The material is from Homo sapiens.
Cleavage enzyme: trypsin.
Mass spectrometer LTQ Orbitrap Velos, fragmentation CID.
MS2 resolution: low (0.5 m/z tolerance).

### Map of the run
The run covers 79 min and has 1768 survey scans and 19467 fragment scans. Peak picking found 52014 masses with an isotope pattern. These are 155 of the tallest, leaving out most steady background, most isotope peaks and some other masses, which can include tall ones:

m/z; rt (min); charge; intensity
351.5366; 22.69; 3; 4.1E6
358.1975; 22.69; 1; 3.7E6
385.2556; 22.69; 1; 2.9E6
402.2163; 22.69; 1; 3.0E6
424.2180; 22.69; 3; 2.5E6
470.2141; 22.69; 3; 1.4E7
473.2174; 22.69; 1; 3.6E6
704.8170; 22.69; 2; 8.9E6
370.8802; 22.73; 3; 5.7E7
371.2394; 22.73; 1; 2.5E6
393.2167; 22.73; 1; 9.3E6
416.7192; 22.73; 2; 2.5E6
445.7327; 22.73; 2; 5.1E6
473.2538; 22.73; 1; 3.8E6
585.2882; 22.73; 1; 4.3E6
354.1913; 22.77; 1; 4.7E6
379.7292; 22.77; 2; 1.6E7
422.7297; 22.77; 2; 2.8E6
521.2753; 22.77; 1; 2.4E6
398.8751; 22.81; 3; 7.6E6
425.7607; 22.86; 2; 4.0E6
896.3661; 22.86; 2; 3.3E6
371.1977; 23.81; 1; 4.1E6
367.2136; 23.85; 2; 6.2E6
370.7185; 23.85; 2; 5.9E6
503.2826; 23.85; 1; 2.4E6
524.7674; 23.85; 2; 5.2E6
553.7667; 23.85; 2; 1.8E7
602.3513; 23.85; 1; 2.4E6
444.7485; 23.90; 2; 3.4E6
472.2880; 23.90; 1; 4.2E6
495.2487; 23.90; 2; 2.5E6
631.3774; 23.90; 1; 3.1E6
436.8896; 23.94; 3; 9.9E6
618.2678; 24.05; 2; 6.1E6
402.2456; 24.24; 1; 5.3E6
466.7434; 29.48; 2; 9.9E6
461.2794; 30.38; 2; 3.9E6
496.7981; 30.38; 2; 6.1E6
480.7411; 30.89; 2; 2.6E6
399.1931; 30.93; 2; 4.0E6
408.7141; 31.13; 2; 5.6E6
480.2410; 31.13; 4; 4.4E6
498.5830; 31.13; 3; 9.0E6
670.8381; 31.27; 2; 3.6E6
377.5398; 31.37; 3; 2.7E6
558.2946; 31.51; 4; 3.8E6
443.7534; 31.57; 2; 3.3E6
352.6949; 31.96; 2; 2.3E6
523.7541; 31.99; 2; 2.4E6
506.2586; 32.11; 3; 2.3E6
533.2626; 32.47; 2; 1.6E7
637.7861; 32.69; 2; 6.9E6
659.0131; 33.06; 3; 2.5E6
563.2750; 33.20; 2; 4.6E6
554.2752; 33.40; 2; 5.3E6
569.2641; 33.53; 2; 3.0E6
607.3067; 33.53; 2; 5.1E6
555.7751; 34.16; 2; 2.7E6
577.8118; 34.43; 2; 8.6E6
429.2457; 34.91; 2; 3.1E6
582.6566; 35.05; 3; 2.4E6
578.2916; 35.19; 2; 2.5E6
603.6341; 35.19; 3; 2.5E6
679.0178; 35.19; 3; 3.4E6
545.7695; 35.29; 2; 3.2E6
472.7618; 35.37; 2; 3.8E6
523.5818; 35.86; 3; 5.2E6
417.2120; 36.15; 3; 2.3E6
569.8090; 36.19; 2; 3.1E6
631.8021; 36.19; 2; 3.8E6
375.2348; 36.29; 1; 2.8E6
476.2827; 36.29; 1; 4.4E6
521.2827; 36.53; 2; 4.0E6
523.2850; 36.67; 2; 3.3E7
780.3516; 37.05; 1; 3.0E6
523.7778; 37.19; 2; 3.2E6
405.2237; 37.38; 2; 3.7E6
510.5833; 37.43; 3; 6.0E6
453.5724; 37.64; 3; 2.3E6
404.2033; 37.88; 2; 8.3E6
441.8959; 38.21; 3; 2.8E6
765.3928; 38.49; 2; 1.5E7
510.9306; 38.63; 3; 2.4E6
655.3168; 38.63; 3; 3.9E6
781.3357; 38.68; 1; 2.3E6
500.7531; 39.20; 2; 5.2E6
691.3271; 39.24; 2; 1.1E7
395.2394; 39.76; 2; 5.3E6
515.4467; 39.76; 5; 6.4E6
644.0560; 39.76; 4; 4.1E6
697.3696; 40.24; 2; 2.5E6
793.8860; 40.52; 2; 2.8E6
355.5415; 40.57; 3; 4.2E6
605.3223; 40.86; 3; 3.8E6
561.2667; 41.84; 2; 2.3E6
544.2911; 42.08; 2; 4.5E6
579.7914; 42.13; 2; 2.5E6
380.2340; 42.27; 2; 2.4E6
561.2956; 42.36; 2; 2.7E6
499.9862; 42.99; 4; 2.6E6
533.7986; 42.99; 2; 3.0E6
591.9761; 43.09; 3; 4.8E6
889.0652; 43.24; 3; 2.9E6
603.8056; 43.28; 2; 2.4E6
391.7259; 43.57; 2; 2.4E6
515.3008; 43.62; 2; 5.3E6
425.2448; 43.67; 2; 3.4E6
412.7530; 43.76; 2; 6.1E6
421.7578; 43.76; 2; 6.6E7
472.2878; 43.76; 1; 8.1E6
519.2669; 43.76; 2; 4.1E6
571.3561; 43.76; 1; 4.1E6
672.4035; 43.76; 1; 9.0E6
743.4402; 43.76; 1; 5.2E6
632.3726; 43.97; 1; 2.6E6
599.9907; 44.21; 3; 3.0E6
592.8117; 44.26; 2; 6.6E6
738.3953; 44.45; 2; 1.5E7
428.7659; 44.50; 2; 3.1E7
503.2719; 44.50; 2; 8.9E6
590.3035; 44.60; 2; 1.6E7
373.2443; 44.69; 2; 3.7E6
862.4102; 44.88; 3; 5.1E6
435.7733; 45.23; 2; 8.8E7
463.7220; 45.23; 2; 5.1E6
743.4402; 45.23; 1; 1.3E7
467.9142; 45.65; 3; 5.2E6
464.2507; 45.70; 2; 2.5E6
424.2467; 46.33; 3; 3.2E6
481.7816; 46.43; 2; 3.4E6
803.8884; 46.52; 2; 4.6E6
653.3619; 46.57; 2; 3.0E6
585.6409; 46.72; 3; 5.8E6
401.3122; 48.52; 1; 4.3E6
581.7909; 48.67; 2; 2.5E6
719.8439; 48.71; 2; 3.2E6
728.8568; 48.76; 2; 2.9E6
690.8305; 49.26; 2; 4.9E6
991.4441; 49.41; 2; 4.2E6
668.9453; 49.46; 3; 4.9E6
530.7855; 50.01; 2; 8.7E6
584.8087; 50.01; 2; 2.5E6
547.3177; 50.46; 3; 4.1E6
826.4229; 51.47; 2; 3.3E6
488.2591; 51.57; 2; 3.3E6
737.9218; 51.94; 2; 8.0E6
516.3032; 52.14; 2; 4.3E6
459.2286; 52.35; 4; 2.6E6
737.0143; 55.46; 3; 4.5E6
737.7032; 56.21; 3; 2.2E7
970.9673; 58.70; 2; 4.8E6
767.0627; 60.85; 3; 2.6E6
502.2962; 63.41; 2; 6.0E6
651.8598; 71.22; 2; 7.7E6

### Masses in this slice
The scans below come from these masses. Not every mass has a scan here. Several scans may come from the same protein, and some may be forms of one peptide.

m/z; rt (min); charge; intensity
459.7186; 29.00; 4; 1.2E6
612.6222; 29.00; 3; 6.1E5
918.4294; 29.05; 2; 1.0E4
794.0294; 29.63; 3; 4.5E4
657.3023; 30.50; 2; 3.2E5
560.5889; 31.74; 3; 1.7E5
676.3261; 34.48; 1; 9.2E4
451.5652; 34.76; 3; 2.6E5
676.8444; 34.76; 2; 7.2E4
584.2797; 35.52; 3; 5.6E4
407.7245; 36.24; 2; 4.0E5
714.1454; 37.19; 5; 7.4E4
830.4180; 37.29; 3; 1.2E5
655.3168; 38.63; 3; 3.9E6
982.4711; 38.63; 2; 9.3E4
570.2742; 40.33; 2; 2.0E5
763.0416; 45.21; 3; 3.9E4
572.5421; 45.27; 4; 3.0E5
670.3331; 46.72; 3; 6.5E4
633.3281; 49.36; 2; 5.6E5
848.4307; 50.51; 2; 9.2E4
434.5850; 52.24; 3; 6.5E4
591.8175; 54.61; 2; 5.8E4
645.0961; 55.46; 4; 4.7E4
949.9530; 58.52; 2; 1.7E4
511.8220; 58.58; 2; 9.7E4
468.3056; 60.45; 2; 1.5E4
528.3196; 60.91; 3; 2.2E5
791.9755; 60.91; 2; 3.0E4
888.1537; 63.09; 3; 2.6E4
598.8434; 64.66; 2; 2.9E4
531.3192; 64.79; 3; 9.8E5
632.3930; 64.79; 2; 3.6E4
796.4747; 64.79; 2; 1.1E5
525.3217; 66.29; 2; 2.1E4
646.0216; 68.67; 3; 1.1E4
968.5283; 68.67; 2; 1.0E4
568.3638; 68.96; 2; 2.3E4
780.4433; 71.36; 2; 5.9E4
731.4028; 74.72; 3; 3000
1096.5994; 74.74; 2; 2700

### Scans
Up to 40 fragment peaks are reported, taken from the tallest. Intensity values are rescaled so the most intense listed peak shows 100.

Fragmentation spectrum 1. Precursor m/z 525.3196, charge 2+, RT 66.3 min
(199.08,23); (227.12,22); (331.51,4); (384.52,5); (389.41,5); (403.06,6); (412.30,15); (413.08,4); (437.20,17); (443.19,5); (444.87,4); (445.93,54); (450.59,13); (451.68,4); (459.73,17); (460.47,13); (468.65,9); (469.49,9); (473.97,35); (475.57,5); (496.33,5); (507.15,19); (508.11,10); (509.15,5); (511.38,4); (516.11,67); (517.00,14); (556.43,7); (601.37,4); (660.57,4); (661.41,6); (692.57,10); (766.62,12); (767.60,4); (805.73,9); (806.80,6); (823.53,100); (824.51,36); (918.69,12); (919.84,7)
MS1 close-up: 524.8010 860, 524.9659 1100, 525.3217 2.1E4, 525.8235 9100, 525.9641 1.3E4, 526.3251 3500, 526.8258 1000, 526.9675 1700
Peak assignments:
  469.49 y4
  556.43 y5 +S
  766.62 y7 +PL
  823.53 y8 +G
  412.30 y8^2
  227.12 b2 +LI
  805.73 b8
  918.69 b9 +I
  199.08 a2
  516.11 precursor-18^2
  767.60 y7 13C
  806.80 b8 13C
  824.51 y8 13C
  919.84 b9 13C
Ranking:
#1 LIGPLSHSIL (confidence 99%)

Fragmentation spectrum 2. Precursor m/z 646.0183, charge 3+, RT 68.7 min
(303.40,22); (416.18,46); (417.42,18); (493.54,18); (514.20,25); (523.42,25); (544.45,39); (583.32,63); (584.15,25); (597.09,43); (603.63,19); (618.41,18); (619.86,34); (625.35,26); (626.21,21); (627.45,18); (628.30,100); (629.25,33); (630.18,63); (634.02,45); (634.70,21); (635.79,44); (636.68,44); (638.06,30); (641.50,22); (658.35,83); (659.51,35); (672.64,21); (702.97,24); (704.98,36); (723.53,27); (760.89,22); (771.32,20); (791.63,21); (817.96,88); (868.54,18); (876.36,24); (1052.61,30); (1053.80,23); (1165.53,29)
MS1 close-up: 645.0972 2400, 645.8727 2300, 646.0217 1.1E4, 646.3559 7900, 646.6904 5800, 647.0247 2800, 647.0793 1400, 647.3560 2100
Peak assignments:
  303.40 y2 +QR
  416.18 y3 +L
  544.45 y4 +Q
  658.35 y5 +N
  523.42 b5
  636.68 b6 +L
  723.53 b7 +S
  1052.61 b10 +EAE
  1165.53 b11 +L
  583.32 b11^2
  760.89 b14^2 +LNQ
  641.50 y5-17
  618.41 b6-18
  771.32 y6 or y13^2
  659.51 y5 13C
  1053.80 b10 13C
Ranking:
#1 SPPLQLSEAELLNQLQR (confidence 99%)

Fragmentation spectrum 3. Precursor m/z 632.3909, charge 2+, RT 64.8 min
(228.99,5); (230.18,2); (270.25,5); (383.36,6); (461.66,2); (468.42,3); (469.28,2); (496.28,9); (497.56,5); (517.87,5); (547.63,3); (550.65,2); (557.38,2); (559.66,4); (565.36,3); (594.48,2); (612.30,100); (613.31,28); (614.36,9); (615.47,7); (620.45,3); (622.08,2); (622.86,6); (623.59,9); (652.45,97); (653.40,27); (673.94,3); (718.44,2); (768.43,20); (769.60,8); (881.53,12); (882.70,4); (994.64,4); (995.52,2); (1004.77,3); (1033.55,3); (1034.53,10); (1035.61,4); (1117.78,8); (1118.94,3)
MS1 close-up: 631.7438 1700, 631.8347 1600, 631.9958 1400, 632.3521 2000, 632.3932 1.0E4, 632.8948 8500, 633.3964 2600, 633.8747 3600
Peak assignments:
  612.30 y6
  768.43 y7 +R
  881.53 y8 +L
  994.64 y9 +L
  547.63 y10^2 +V
  270.25 b3 +GLV
  383.36 b4 +L
  496.28 b5 +L
  652.45 b6 +R
  1004.77 b10
  1117.78 b11 +L
  594.48 y6-18
  468.42 a5
  623.59 precursor-18^2
  613.31 y6 13C
  653.40 b6 13C
  769.60 y7 13C
  882.70 y8 13C
  995.52 y9 13C
  1118.94 b11 13C
Ranking:
#1 GLVLLRPPASLQ (confidence 99%)

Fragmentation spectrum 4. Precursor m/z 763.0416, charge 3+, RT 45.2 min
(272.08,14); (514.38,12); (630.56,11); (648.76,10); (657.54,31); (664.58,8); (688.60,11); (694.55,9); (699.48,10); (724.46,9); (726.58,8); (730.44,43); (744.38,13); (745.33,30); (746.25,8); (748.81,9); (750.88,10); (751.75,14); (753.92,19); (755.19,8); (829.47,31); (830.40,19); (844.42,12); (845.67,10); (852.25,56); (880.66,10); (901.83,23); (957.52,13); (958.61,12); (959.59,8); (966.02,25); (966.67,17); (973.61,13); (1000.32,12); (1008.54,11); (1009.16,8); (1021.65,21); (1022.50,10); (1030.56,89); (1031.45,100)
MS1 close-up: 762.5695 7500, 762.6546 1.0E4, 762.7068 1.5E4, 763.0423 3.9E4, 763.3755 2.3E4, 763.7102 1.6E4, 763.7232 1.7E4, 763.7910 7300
Peak assignments:
  272.08 y2 +PR
  514.38 y4 +IE
  829.47 y7 +GEE
  957.52 y8 +K
  694.55 y12^2
  852.25 y14^2 +WE
  901.83 y15^2 +V
  966.02 y16^2 +E
  1030.56 y17^2 +E
  1008.54 b17^2
  1021.65 y17-18^2
  830.40 y7 13C
Ranking:
#1 VKEEVWEETTVKGEEIEPR (confidence 90%)

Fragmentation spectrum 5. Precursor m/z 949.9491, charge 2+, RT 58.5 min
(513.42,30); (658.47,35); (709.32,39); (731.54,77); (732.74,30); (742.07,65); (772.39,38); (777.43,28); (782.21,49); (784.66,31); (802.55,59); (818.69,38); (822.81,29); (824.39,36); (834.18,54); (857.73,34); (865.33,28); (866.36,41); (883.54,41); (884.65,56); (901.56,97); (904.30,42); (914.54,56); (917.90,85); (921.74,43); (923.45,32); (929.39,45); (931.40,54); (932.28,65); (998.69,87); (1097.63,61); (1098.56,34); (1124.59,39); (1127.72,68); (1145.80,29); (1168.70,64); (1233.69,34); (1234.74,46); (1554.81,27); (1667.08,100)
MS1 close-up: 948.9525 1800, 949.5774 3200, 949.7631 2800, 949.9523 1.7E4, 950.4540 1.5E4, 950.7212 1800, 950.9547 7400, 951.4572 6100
Peak assignments:
  731.54 y7
  802.55 y8 +A
  998.69 y10 +PV
  1127.72 y11 +E
  772.39 b9
  1097.63 b12 +EPV
  1168.70 b13 +A
  901.56 y9 or b10
  732.74 y7 13C
  1098.56 b12 13C
Ranking:
#1 ASSDGPAGEEPVAGQEALTL (confidence 90%)

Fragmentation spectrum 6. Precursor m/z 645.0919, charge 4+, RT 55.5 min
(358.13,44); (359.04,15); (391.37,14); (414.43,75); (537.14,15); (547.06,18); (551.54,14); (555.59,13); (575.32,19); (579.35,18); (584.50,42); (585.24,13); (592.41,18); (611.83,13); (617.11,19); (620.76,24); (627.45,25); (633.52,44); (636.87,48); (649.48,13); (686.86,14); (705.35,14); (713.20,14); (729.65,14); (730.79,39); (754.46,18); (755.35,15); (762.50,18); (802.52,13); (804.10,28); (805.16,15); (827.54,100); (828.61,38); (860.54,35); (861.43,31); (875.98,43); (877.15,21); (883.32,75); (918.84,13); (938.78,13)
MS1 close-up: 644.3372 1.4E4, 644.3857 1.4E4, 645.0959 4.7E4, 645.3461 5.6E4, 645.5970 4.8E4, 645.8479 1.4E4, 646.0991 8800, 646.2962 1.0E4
Peak assignments:
  391.37 y3 +FPK
  633.52 y5 +LE
  730.79 y6 +P
  827.54 y7 +P
  414.43 y7^2
  592.41 y10^2 +KDI
  883.32 y15^2
  547.06 b13^3
  713.20 b12-98^2 or y12-17^2
  875.98 b14^2 or b15-98^2
  620.76 precursor-98^4
  828.61 y7 13C
Ranking:
#1 VHRPRS[Phospho]PILEEKDIPPLEFPK (confidence 70%)

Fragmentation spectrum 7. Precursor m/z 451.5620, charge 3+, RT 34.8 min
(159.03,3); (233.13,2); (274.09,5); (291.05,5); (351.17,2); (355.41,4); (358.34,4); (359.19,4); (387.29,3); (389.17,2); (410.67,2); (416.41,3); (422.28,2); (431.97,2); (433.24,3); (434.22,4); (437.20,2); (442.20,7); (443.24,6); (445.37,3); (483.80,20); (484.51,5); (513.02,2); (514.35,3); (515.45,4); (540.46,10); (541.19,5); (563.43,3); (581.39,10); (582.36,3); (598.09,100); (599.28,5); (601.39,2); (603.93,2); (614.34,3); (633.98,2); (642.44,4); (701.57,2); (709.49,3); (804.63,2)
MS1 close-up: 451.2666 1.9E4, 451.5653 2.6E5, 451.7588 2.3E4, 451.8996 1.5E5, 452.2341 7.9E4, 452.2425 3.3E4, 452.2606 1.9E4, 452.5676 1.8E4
Peak assignments:
  581.39 y5
  709.49 y7 +GA
  355.41 y7^2
  483.80 y10^2 +GAE
  540.46 y11^2 +I
  598.09 y12^2 +D
  159.03 b2 +SA
  274.09 b3 +D
  387.29 b4 +I
  515.45 b6 +GA
  351.17 b8^2 +EG
  563.43 y5-18
  582.36 y5 13C
Ranking:
#1 SADIGAEGAPSHLK (confidence 99%)

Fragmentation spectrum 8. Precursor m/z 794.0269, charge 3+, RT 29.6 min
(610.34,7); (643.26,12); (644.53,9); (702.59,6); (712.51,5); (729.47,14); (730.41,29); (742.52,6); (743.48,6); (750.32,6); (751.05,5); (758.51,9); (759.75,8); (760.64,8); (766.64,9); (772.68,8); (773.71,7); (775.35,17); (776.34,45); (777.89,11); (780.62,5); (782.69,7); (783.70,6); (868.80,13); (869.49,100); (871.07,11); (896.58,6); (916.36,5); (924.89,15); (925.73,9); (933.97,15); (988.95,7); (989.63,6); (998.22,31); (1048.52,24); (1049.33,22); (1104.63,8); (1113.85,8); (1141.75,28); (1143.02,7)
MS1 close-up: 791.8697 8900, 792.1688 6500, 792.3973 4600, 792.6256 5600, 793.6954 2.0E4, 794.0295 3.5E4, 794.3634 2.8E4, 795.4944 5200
Peak assignments:
  868.80 y16^2
  998.22 y18^2 +EE
  1048.52 y19^2 +T
  1141.75 y21^2 +GE
  643.26 b6
  896.58 b8 +PR
  610.34 b11^2 +PPE
  729.47 b13-18^2
Ranking:
#1 PGETEEPRPPEQQDQEGGEAAK isolated at M+1 (confidence 65%)
#2 PGETEEPRPPEQ[Deamidated]QDQEGGEAAK (confidence 10%)
#3 PGETEEPRPPEQQDQ[Deamidated]EGGEAAK (confidence 5%)
#4 PGETEEPRPPEQQ[Deamidated]DQEGGEAAK (confidence 5%)

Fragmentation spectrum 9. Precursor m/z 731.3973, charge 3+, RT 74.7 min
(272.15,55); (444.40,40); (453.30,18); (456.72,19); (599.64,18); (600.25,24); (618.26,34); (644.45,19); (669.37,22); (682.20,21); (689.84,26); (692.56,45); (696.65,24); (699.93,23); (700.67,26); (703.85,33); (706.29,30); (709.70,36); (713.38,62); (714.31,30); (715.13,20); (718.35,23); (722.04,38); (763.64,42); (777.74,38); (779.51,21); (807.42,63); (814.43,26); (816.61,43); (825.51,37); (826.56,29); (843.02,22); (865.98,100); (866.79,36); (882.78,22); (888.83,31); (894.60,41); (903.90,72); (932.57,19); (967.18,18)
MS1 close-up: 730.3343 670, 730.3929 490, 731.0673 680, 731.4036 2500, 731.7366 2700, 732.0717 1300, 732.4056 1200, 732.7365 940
Peak assignments:
  272.15 y2 +PR
  444.40 y4 +GD
  644.45 y6 +TV
  814.43 y8 +GL
  600.25 y12^2
  888.83 y18^2
  932.57 y19^2 +S
  713.38 b8
  689.84 b15^2
  718.35 b16^2 +G
  825.51 b18^2 +LT
  903.90 b20^2 +VG
  709.70 b16-18^2
  816.61 b18-18^2
  865.98 b19-18^2
  894.60 b20-18^2
  714.31 b8 13C
Ranking:
#1 GGITSPAEIPAGTILGLTVGDPR (confidence 90%)

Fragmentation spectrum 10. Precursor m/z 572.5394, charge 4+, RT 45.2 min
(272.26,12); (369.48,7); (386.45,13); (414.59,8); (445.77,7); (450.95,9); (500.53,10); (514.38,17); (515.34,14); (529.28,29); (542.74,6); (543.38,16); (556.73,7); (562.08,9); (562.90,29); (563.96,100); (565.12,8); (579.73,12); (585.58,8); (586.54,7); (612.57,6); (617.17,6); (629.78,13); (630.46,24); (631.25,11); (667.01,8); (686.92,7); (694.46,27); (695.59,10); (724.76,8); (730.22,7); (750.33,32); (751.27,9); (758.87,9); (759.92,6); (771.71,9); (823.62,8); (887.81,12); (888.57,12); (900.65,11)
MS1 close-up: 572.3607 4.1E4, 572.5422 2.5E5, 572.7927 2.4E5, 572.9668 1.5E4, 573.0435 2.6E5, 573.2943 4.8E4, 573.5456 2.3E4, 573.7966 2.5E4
Same neutral mass as scan 4, at another charge and at about the same time. Shared peaks include scan 4's y2, y4 and y12^2.
Peak assignments:
  272.26 y2 +PR
  514.38 y4 +IE
  529.28 y9^2
  579.73 y10^2 +T
  694.46 y12^2 +ET
  585.58 b5
  771.71 b6 +W
  386.45 b6^2
  900.65 b7 +E
  450.95 b7^2
  887.81 b15^2
  629.78 y11^2 or b16^3
  750.33 y13-18^2 or b13-17^2
  758.87 b13^2 or y13^2
Ranking:
#1 VKEEVWEETTVKGEEIEPR (confidence 99%)

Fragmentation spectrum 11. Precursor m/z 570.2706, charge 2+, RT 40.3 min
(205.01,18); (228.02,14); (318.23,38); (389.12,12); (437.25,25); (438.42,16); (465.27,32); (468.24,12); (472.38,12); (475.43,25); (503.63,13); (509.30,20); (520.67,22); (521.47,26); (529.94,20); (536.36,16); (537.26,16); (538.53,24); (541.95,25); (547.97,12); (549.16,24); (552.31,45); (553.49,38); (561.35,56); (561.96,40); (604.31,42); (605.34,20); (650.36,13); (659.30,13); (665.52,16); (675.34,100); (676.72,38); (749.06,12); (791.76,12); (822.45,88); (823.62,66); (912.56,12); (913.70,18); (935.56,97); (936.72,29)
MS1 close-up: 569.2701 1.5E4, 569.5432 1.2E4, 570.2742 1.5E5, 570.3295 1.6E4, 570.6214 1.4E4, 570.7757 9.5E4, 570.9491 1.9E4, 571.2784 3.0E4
Peak assignments:
  475.43 y4
  604.31 y5 +E
  675.34 y6 +A
  822.45 y7 +F
  935.56 y8 +L
  468.24 y8^2
  541.95 y9^2 +M[Oxidation]
  205.01 b2 +GM[Oxidation]
  318.23 b3 +L
  465.27 b4 +F
  536.36 b5 +A
  437.25 a4
  561.35 precursor-18^2
  605.34 y5 13C
  936.72 y8 13C
Ranking:
#1 GM[Oxidation]LFAEEQAK (confidence 99%)

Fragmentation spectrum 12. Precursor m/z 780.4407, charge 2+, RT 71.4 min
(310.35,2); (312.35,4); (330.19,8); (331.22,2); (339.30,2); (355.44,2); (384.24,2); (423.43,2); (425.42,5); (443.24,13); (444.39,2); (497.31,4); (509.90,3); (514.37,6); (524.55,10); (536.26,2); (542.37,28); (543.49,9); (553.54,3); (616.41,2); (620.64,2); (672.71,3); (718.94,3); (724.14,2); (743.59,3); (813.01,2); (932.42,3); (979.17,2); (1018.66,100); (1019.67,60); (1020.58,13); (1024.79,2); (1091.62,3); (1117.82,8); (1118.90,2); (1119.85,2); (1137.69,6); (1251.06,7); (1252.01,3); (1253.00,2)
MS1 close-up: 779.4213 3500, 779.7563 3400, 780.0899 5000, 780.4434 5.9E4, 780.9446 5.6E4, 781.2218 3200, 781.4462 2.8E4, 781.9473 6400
Peak assignments:
  310.35 y3 +GPH
  423.43 y4 +L
  536.26 y5 +I
  1018.66 y10
  509.90 y10^2
  1117.82 y11 +V
  672.71 y13^2 +LL
  330.19 b3 +SEL
  443.24 b4 +L
  542.37 b5 +V
  1137.69 b11
  312.35 b3-18
  425.42 b4-18
  524.55 b5-18
  514.37 a5
  444.39 b4 13C
  543.49 b5 13C
  1019.67 y10 13C
  1118.90 y11 13C
Ranking:
#1 SELLVPGSQLILGPH (confidence 99%)

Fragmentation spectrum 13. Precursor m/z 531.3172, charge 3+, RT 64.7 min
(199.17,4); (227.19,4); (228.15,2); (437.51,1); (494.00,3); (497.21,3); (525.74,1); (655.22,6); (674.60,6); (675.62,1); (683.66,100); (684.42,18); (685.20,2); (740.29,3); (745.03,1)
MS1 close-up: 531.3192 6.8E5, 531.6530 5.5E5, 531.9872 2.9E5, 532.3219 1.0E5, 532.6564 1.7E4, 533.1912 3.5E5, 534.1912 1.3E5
Peak assignments:
  655.22 y12^2
  683.66 y13^2 +G
  740.29 y14^2 +I
  227.19 b2 +LI
  497.21 y9-18^2
  199.17 a2
Ranking:
#1 LIGPLSHSILTEAIK (confidence 90%)

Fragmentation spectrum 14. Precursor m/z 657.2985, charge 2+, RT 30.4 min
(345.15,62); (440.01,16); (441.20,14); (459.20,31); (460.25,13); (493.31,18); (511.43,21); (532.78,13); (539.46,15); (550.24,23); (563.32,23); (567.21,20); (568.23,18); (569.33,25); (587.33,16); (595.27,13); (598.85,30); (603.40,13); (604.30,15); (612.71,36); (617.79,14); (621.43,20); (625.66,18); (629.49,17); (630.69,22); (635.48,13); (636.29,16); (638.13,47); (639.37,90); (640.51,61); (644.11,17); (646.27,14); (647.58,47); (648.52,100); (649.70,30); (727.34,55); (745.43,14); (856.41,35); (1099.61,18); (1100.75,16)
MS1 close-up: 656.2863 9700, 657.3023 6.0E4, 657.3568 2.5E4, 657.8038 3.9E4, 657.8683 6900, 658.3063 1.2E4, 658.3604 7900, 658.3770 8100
Peak assignments:
  727.34 y7
  856.41 y8 +E
  1099.61 y10 +DQ
  550.24 y10^2
  587.33 b5
  745.43 b7 +AS
  563.32 b10^2 +ENH
  569.33 y5 or b5-18
  648.52 precursor-18^2
  1100.75 y10 13C
Ranking:
#1 ITDQEASENHVA (confidence 99%)

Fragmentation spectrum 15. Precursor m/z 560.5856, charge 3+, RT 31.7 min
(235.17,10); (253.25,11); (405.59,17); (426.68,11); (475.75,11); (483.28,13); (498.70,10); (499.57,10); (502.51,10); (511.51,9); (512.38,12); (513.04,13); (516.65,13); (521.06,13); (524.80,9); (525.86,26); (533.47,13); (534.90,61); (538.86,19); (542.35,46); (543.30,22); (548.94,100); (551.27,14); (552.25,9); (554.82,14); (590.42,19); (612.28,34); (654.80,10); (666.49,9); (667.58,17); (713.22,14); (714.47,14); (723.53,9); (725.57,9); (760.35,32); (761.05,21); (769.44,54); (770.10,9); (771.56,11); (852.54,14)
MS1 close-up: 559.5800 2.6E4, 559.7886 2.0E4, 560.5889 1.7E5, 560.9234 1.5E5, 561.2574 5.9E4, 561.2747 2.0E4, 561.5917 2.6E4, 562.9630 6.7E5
Peak assignments:
  253.25 y2 +PH
  483.28 y4 +ET
  612.28 y5 +E
  713.22 y6 +T
  769.44 y14^2
  666.49 b7
  723.53 b8 +G
  852.54 b9 +E
  426.68 b9^2
  534.90 b11^2 +DT
  714.47 b14^2 +EET
  235.17 y2-18
  760.35 y14-18^2
  525.86 b11-18^2
  590.42 b12-18^2
  554.82 precursor-18^3
Ranking:
#1 AASVHTVGEDTEETPH (confidence 99%)

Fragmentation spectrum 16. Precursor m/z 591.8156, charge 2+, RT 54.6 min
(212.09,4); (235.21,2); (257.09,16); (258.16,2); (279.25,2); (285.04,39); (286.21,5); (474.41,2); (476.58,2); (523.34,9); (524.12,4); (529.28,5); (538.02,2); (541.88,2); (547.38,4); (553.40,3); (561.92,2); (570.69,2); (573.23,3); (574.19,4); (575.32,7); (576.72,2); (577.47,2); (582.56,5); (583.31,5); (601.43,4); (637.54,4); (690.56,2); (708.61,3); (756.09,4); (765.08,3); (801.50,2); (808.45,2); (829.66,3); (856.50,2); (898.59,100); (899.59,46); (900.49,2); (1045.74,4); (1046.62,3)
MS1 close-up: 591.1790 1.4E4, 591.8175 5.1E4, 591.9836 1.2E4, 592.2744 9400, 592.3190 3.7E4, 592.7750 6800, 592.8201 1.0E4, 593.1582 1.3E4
Peak assignments:
  601.43 y5
  898.59 y8 +PSL
  1045.74 y9 +F
  523.34 y9^2
  285.04 b2 +HF
  582.56 b5 +PSL
  808.45 b7 +PE
  257.09 a2
  899.59 y8 13C
  1046.62 y9 13C
Ranking:
#1 HFPSLPELSR (confidence 99%)

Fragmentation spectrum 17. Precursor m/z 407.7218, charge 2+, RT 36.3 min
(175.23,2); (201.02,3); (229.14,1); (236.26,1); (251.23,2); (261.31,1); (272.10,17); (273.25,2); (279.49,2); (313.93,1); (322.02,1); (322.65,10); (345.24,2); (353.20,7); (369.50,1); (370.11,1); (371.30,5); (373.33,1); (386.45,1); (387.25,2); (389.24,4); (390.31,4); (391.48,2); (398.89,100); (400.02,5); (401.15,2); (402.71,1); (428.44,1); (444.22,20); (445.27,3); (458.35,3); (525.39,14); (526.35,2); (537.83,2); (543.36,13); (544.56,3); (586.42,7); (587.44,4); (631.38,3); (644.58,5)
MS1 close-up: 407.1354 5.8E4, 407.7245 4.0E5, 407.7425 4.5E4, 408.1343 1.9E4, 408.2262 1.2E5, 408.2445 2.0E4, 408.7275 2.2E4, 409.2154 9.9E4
Peak assignments:
  444.22 y4
  644.58 y6 +TV
  322.65 y6^2
  371.30 b4
  353.20 b4-18
  272.10 y2 or b3
  525.39 b6-18 or y5-18
  543.36 y5 or b6
  398.89 precursor-18^2
  445.27 y4 13C
Ranking:
#1 GLTVGDPR (confidence 99%)

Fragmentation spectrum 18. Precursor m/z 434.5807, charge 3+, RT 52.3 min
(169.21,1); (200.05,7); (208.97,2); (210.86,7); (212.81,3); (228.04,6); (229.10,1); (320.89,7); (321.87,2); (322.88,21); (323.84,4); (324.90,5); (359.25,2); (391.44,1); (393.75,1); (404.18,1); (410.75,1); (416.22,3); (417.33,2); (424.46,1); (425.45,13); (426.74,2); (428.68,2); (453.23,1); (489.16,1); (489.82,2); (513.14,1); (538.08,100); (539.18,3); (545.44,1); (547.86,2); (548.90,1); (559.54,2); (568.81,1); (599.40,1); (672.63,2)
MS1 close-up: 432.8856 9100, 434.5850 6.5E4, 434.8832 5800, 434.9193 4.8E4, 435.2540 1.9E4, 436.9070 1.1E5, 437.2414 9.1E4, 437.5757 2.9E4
Peak assignments: -
Ranking: unidentified

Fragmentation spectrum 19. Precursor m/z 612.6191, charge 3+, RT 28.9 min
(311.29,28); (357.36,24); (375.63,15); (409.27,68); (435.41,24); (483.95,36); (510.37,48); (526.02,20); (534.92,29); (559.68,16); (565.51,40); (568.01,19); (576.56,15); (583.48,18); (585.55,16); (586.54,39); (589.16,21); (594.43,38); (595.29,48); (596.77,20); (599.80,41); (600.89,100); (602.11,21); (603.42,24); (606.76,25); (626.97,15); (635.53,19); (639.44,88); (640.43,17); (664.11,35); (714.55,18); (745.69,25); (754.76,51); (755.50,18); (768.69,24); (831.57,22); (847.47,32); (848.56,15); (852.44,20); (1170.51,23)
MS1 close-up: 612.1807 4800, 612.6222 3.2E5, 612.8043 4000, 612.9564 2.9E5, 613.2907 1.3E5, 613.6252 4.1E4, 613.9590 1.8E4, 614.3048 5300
Against scan 15, the neutral mass is about 156.10 Da heavier. Recurring here: that scan's b11^2 and b14^2. Moved by the same mass, divided by the ion's charge: that scan's y2 to 409.27 (y3 here), y4 to 639.44 (y5 here), y14^2 to 847.47 (y15^2 here).
Peak assignments:
  409.27 y3 +PHR
  510.37 y4 +T
  639.44 y5 +E
  435.41 y7^2 +TE
  1170.51 y10 +GED
  635.53 y11^2 +V
  754.76 y13^2 +HT
  847.47 y15^2 +SV
  565.51 y15^3
  589.16 y16^3 +A
  534.92 b11^2
  664.11 b13^2 +EE
  714.55 b14^2 +T
  831.57 b16^2 +PH
  311.29 b4-18
  526.02 b11-18^2
  852.44 b9 or y7-17
  606.76 precursor-18^3
  640.43 y5 13C
Ranking:
#1 AASVHTVGEDTEETPHR (confidence 99%)

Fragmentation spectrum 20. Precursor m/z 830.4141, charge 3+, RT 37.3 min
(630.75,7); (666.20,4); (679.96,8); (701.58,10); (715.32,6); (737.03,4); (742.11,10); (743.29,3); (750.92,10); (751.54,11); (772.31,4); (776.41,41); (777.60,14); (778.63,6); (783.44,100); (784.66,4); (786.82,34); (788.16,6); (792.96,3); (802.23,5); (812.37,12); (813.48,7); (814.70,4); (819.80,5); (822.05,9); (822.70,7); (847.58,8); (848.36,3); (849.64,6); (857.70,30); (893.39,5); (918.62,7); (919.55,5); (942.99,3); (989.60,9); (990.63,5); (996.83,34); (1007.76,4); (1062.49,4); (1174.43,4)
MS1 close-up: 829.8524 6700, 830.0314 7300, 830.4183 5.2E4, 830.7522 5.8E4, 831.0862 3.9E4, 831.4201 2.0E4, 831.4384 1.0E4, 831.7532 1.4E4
Peak assignments:
  776.41 y8
  847.58 y9 +A
  918.62 y10 +A
  989.60 y11 +A
  996.83 y20^2
  1174.43 y23^2 +PEE
  783.44 y23^3
  1007.76 b9
  701.58 b13^2
  786.82 b15^2 +VA
  822.05 b16^2 +A
  857.70 b17^2 +A
  742.11 y16^2 or b14-18^2
  750.92 b14^2 or y22^3
  777.60 y8 13C
Ranking:
#1 AAPEEPQQRPPEAVAAAPAGTTSSR (confidence 90%)

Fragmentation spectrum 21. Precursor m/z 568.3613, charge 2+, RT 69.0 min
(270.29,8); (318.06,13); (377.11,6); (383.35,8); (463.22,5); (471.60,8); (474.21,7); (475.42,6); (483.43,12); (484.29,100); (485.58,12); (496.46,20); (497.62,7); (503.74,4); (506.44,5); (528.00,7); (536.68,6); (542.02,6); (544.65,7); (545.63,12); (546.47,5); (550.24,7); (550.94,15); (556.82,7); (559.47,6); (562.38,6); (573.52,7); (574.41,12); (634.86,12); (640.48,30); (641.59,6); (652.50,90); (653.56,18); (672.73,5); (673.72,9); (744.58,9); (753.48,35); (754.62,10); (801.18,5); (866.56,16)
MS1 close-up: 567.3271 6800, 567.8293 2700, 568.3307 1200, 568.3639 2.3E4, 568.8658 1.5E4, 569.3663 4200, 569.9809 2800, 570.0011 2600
Relative to scan 3, this peptide measures about 128.06 Da lighter. The peaks in common include scan 3's b3, b4, b5 and b6. Shifted by that mass, divided by the ion's charge: scan 3's y6 to 484.29 (y5 here), y7 to 640.48 (y6 here), y8 to 753.48 (y7 here), y9 to 866.56 (y8 here), y10^2 to 483.43 (y9^2 here).
Peak assignments:
  484.29 y5
  640.48 y6 +R
  753.48 y7 +L
  866.56 y8 +L
  483.43 y9^2 +V
  270.29 b3 +GLV
  383.35 b4 +L
  496.46 b5 +L
  652.50 b6 +R
  559.47 precursor-18^2
  497.62 b5 13C
  641.59 y6 13C
  653.56 b6 13C
  754.62 y7 13C
Ranking:
#1 GLVLLRPPASL (confidence 99%)

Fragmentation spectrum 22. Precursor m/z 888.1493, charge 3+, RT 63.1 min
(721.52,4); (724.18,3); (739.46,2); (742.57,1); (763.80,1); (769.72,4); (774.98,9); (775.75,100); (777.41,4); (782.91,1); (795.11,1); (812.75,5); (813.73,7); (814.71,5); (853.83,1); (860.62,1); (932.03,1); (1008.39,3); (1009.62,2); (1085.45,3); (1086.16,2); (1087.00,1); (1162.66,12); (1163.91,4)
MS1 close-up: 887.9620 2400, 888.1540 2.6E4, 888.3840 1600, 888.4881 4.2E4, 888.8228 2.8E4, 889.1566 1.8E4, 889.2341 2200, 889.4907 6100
Peak assignments: -
Ranking: unidentified

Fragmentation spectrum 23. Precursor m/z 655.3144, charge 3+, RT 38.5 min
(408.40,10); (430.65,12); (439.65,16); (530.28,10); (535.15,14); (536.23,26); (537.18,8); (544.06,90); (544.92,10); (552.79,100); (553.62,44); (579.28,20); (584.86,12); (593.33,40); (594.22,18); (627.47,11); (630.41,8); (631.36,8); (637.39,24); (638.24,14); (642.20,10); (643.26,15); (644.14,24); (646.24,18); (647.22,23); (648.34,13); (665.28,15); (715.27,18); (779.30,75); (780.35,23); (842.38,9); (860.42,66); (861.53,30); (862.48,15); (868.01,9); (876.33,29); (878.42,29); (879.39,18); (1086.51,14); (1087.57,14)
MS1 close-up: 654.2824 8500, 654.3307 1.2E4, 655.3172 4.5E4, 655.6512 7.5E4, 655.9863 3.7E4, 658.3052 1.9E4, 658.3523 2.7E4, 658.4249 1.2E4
Peak assignments:
  536.23 y5
  665.28 y6 +E
  779.30 y7 +N
  878.42 y8 +V
  439.65 y8^2
  552.79 y10^2 +PE
  535.15 b5
  860.42 b8 +LPD
  1086.51 b10 +PE
  544.06 b10^2
  593.33 b11^2 +V
  630.41 b6-18
  842.38 b8-18
  715.27 y13^2 or b13^2
  537.18 y5 13C
  780.35 y7 13C
  861.53 b8 13C
  879.39 y8 13C
Ranking:
#1 VNPHSLPDPEVNEQSSSK (confidence 99%)

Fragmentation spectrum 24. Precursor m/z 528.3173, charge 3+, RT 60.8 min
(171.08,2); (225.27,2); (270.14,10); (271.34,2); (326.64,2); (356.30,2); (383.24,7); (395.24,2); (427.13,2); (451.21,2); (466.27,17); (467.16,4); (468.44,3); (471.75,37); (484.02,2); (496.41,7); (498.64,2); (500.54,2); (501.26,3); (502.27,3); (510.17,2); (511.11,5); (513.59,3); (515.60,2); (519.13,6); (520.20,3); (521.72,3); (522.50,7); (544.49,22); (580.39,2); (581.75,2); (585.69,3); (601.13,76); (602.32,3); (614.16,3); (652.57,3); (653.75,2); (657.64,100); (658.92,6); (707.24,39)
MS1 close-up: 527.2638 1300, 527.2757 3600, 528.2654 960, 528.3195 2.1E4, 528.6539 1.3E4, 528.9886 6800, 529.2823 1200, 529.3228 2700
Against scan 3, the neutral mass is about 319.16 Da heavier. Shared peaks include scan 3's b3, b4, b5 and b6. Moved by the same mass, divided by the ion's charge: scan 3's y10^2 to 707.24 (y12^2 here).
Peak assignments:
  466.27 y3 +QYR
  544.49 y9^2
  601.13 y10^2 +L
  657.64 y11^2 +L
  707.24 y12^2 +V
  471.75 y12^3
  171.08 b2 +GL
  270.14 b3 +V
  383.24 b4 +L
  496.41 b5 +L
  652.57 b6 +R
  467.16 y3 13C
  653.75 b6 13C
Ranking:
#1 GLVLLRPPASLQYR (confidence 90%)

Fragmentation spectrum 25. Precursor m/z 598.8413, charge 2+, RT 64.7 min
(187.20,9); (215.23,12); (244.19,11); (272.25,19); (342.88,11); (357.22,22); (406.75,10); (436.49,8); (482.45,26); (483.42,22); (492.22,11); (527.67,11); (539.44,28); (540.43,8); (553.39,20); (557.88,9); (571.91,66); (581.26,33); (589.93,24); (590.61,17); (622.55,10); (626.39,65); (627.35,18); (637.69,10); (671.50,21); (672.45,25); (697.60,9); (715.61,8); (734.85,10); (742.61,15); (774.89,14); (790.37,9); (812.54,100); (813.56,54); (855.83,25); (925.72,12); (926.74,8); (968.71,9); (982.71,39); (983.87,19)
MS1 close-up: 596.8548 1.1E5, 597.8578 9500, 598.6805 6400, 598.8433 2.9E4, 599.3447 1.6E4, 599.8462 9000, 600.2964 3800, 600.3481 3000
Peak assignments:
  482.45 y4
  539.44 y5 +G
  626.39 y6 +S
  812.54 y7 +W
  406.75 y7^2
  925.72 y8 +L
  982.71 y9 +G
  215.23 b2 +TL
  715.61 b7
  553.39 b5-18
  187.20 a2
  244.19 a3
  272.25 y2 or b3
  589.93 precursor-18^2
  540.43 y5 13C
  627.35 y6 13C
  813.56 y7 13C
  926.74 y8 13C
  983.87 y9 13C
Ranking:
#1 TLGLWSGPLPR (confidence 99%)

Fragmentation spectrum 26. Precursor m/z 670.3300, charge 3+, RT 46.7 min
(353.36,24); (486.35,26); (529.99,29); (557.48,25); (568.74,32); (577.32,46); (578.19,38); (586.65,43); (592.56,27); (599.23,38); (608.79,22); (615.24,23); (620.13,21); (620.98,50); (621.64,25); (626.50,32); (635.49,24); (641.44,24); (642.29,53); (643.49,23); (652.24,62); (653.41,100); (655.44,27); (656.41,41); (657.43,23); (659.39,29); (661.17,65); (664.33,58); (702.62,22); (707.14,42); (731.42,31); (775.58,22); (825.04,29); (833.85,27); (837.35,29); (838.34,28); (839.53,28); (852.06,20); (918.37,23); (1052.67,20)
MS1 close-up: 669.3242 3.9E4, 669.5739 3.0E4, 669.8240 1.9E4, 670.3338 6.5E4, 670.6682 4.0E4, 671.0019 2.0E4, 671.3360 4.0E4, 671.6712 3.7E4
Peak assignments:
  664.33 y6
  1052.67 y10
  529.99 b9^2
  586.65 b10^2 +L
  775.58 b14^2
  825.04 b15^2 +V
  918.37 b17^2 +AD
  577.32 b10-18^2
  621.64 y17^3 or b11-17^2
Ranking:
#1 M[Oxidation]RNQPTNVTLSSGFVADR (confidence 90%)

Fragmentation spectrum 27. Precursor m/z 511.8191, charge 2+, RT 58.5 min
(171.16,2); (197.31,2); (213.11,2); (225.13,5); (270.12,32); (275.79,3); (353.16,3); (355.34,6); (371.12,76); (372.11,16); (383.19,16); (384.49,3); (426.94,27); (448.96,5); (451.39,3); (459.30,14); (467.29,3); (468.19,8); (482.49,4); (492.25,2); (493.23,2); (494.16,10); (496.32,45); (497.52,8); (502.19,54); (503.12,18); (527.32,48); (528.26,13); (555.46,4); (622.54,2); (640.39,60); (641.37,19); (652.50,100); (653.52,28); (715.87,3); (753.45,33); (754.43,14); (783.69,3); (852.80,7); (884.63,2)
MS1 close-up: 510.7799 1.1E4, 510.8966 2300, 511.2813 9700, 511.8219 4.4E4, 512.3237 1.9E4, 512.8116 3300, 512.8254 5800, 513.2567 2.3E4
Compared with scan 21, this peptide measures about 113.08 Da lighter. The peaks in common include that scan's b3, b4, b5 and b6. Shifted by that mass, divided by the ion's charge: scan 21's y5 to 371.12 (y4 here), y6 to 527.32 (y5 here), y7 to 640.39 (y6 here), y8 to 753.45 (y7 here), y9^2 to 426.94 (y8^2 here).
Peak assignments:
  371.12 y4
  527.32 y5 +R
  640.39 y6 +L
  753.45 y7 +L
  426.94 y8^2 +V
  171.16 b2 +GL
  270.12 b3 +V
  383.19 b4 +L
  496.32 b5 +L
  652.50 b6 +R
  459.30 b9^2 +PPA
  353.16 y4-18
  622.54 y6-18
  355.34 a4
  372.11 y4 13C
  528.26 y5 13C
  641.37 y6 13C
  653.52 b6 13C
  754.43 y7 13C
Ranking:
#1 GLVLLRPPAS (confidence 99%)

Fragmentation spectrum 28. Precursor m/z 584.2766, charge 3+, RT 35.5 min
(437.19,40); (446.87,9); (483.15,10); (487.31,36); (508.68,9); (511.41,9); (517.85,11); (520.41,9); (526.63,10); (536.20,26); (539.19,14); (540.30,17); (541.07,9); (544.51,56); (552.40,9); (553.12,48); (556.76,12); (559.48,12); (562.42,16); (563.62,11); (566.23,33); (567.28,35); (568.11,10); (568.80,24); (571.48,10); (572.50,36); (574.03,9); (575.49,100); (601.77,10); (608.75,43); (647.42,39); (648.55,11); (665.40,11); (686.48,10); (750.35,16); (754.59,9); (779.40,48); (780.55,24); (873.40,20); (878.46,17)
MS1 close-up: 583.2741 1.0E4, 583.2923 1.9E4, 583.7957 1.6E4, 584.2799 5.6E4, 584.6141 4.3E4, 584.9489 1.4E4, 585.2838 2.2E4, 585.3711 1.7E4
Against scan 23, the neutral mass is about 213.11 Da lighter. The peaks in common include scan 23's y5, y6, y7, y8 and y10^2. Moved by the same mass, divided by the ion's charge: that scan's b8 to 647.42 (b6 here), b10 to 873.40 (b8 here), b10^2 to 437.19 (b8^2 here).
Peak assignments:
  536.20 y5
  665.40 y6 +E
  779.40 y7 +N
  878.46 y8 +V
  553.12 y10^2 +PE
  647.42 b6
  873.40 b8 +PE
  437.19 b8^2
  608.75 b11^2 +VNE
  648.55 b6 13C
  780.55 y7 13C
Ranking:
#1 PHSLPDPEVNEQSSSK (confidence 90%)

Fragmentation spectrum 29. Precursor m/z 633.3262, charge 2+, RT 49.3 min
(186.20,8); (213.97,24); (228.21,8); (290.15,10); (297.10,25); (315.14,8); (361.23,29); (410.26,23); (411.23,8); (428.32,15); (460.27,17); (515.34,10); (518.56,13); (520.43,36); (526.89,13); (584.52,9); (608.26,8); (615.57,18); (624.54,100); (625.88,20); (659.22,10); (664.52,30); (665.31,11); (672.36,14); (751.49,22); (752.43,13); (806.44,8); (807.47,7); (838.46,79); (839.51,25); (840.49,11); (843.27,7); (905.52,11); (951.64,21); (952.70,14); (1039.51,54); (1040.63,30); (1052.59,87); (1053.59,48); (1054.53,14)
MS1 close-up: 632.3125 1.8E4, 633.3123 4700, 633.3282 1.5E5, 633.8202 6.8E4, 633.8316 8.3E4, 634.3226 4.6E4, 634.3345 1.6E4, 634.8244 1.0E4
Peak assignments:
  290.15 y2 +DR
  361.23 y3 +A
  460.27 y4 +V
  664.52 y6 +GF
  751.49 y7 +S
  838.46 y8 +S
  951.64 y9 +L
  1052.59 y10 +T
  526.89 y10^2
  315.14 b3 +NVT
  428.32 b4 +L
  515.34 b5 +S
  806.44 b8 +SGF
  905.52 b9 +V
  297.10 b3-18
  410.26 b4-18
  186.20 a2
  624.54 precursor-18^2
  752.43 y7 13C
  839.51 y8 13C
  952.70 y9 13C
  1053.59 y10 13C
Ranking:
#1 NVTLSSGFVADR (confidence 99%)

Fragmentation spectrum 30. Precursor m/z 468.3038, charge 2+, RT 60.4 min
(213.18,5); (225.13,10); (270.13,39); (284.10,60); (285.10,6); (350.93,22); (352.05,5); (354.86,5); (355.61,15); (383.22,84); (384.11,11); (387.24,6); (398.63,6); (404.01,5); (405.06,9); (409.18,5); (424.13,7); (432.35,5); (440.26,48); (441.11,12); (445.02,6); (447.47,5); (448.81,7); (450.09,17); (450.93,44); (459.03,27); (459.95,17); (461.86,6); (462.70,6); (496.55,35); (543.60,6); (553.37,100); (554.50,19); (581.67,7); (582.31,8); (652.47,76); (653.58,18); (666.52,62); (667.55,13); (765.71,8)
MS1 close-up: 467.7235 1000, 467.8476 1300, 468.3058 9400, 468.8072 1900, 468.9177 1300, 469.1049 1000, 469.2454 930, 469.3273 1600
Relative to scan 27, this peptide measures about 87.03 Da lighter. Recurring here: that scan's b3, b5 and b6. Shifted by that mass: scan 27's y4 to 284.10 (y3 here), y5 to 440.26 (y4 here), y6 to 553.37 (y5 here), y7 to 666.52 (y6 here).
Peak assignments:
  284.10 y3 +PPA
  440.26 y4 +R
  553.37 y5 +L
  666.52 y6 +L
  765.71 y7 +V
  270.13 b3 +GLV
  496.55 b5 +LL
  652.47 b6 +R
  383.22 b4 or y7^2
  441.11 y4 13C
  554.50 y5 13C
  653.58 b6 13C
  667.55 y6 13C
Ranking:
#1 GLVLLRPPA (confidence 99%)

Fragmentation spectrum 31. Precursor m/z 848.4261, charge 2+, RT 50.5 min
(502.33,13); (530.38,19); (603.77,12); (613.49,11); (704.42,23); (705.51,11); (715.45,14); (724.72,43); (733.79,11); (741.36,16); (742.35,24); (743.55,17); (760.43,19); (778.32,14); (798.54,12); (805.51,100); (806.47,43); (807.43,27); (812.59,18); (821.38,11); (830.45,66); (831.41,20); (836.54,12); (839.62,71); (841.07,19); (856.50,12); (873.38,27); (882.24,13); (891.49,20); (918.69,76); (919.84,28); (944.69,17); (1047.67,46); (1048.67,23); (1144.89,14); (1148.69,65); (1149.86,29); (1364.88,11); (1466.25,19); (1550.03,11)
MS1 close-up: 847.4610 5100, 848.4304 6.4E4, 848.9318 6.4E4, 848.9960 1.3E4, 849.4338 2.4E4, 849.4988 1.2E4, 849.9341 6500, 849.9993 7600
Peak assignments:
  502.33 y4
  704.42 y6 +TT
  805.51 y7 +T
  918.69 y8 +I
  1047.67 y9 +E
  1148.69 y10 +T
  1364.88 y12 +SE
  733.79 y13^2 +T
  778.32 b7
  891.49 b8 +I
  530.38 b5-18
  760.43 b7-18
  873.38 b8-18
  839.62 precursor-18^2
  705.51 y6 13C
  806.47 y7 13C
  919.84 y8 13C
  1048.67 y9 13C
  1149.86 y10 13C
Ranking:
#1 TETSETEITTTEIIK (confidence 99%)

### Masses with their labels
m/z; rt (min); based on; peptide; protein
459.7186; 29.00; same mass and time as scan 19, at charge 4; AASVHTVGEDTEETPHR; POP1
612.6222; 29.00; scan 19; AASVHTVGEDTEETPHR; POP1
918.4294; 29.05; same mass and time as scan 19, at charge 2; AASVHTVGEDTEETPHR; POP1
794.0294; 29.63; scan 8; PGETEEPRPPEQQDQEGGEAAK isolated at M+1 (modification uncertain); ZFP91
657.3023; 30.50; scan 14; ITDQEASENHVA; POP1
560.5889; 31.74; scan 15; AASVHTVGEDTEETPH; POP1
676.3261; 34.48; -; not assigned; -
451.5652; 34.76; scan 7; SADIGAEGAPSHLK; ZNF646
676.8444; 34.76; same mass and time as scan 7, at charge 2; SADIGAEGAPSHLK; ZNF646
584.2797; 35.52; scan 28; PHSLPDPEVNEQSSSK; POP1
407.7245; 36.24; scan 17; GLTVGDPR; POP1
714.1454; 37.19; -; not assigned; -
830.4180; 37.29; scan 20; AAPEEPQQRPPEAVAAAPAGTTSSR; ZFP91
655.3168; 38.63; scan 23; VNPHSLPDPEVNEQSSSK; POP1
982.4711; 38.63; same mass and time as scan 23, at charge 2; VNPHSLPDPEVNEQSSSK; POP1
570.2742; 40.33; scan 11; GM[Oxidation]LFAEEQAK; POP1
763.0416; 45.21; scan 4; VKEEVWEETTVKGEEIEPR; ZNF646
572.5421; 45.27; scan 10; VKEEVWEETTVKGEEIEPR; ZNF646
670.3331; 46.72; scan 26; M[Oxidation]RNQPTNVTLSSGFVADR; POP1
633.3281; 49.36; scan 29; NVTLSSGFVADR; POP1
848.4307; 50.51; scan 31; TETSETEITTTEIIK; BPTF
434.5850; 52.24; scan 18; not assigned; -
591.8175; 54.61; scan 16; HFPSLPELSR; ZNF646
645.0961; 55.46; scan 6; VHRPRS[Phospho]PILEEKDIPPLEFPK (uncertain); BPTF, if the peptide is right
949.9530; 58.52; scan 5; ASSDGPAGEEPVAGQEALTL; POP1
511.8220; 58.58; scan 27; GLVLLRPPAS; POP1
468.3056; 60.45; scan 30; GLVLLRPPA; POP1
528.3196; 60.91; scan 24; GLVLLRPPASLQYR; POP1
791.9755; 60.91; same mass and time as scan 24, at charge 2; GLVLLRPPASLQYR; POP1
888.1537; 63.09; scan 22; not assigned; -
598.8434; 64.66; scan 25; TLGLWSGPLPR; POP1
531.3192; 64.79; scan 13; LIGPLSHSILTEAIK; POP1
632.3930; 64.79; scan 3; GLVLLRPPASLQ; POP1
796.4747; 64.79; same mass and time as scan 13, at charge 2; LIGPLSHSILTEAIK; POP1
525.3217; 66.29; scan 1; LIGPLSHSIL; POP1
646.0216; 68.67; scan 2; SPPLQLSEAELLNQLQR; ZNF646
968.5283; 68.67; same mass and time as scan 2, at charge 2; SPPLQLSEAELLNQLQR; ZNF646
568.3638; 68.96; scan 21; GLVLLRPPASL; POP1
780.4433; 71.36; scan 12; SELLVPGSQLILGPH; POP1
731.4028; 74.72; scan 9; GGITSPAEIPAGTILGLTVGDPR; POP1
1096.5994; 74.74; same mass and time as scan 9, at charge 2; GGITSPAEIPAGTILGLTVGDPR; POP1

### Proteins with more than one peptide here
- Scans 1, 3, 5, 9, 11, 12, 13, 14, 15, 17, 19, 21, 23, 24, 25, 26, 27, 28, 29 and 30: 20 peptides of Ribonucleases P/MRP protein subunit POP1 (POP1, Q99575). These scans cover residues 13-30, 61-78, 434-465, 491-513, 577-591, 669-678, 786-797, 926-954 and 1003-1016 of its 1024 residues.
- Scans 2, 4, 7, 10 and 16: 4 peptides of Zinc finger protein 646 (ZNF646, O15015). These scans cover residues 16-25, 521-534, 930-946 and 1167-1185 of its 1832 residues.
- Scans 8 and 20: 2 peptides of E3 ubiquitin-protein ligase ZFP91 (ZFP91, Q96JP5). These scans cover residues 2-48 of its 570 residues.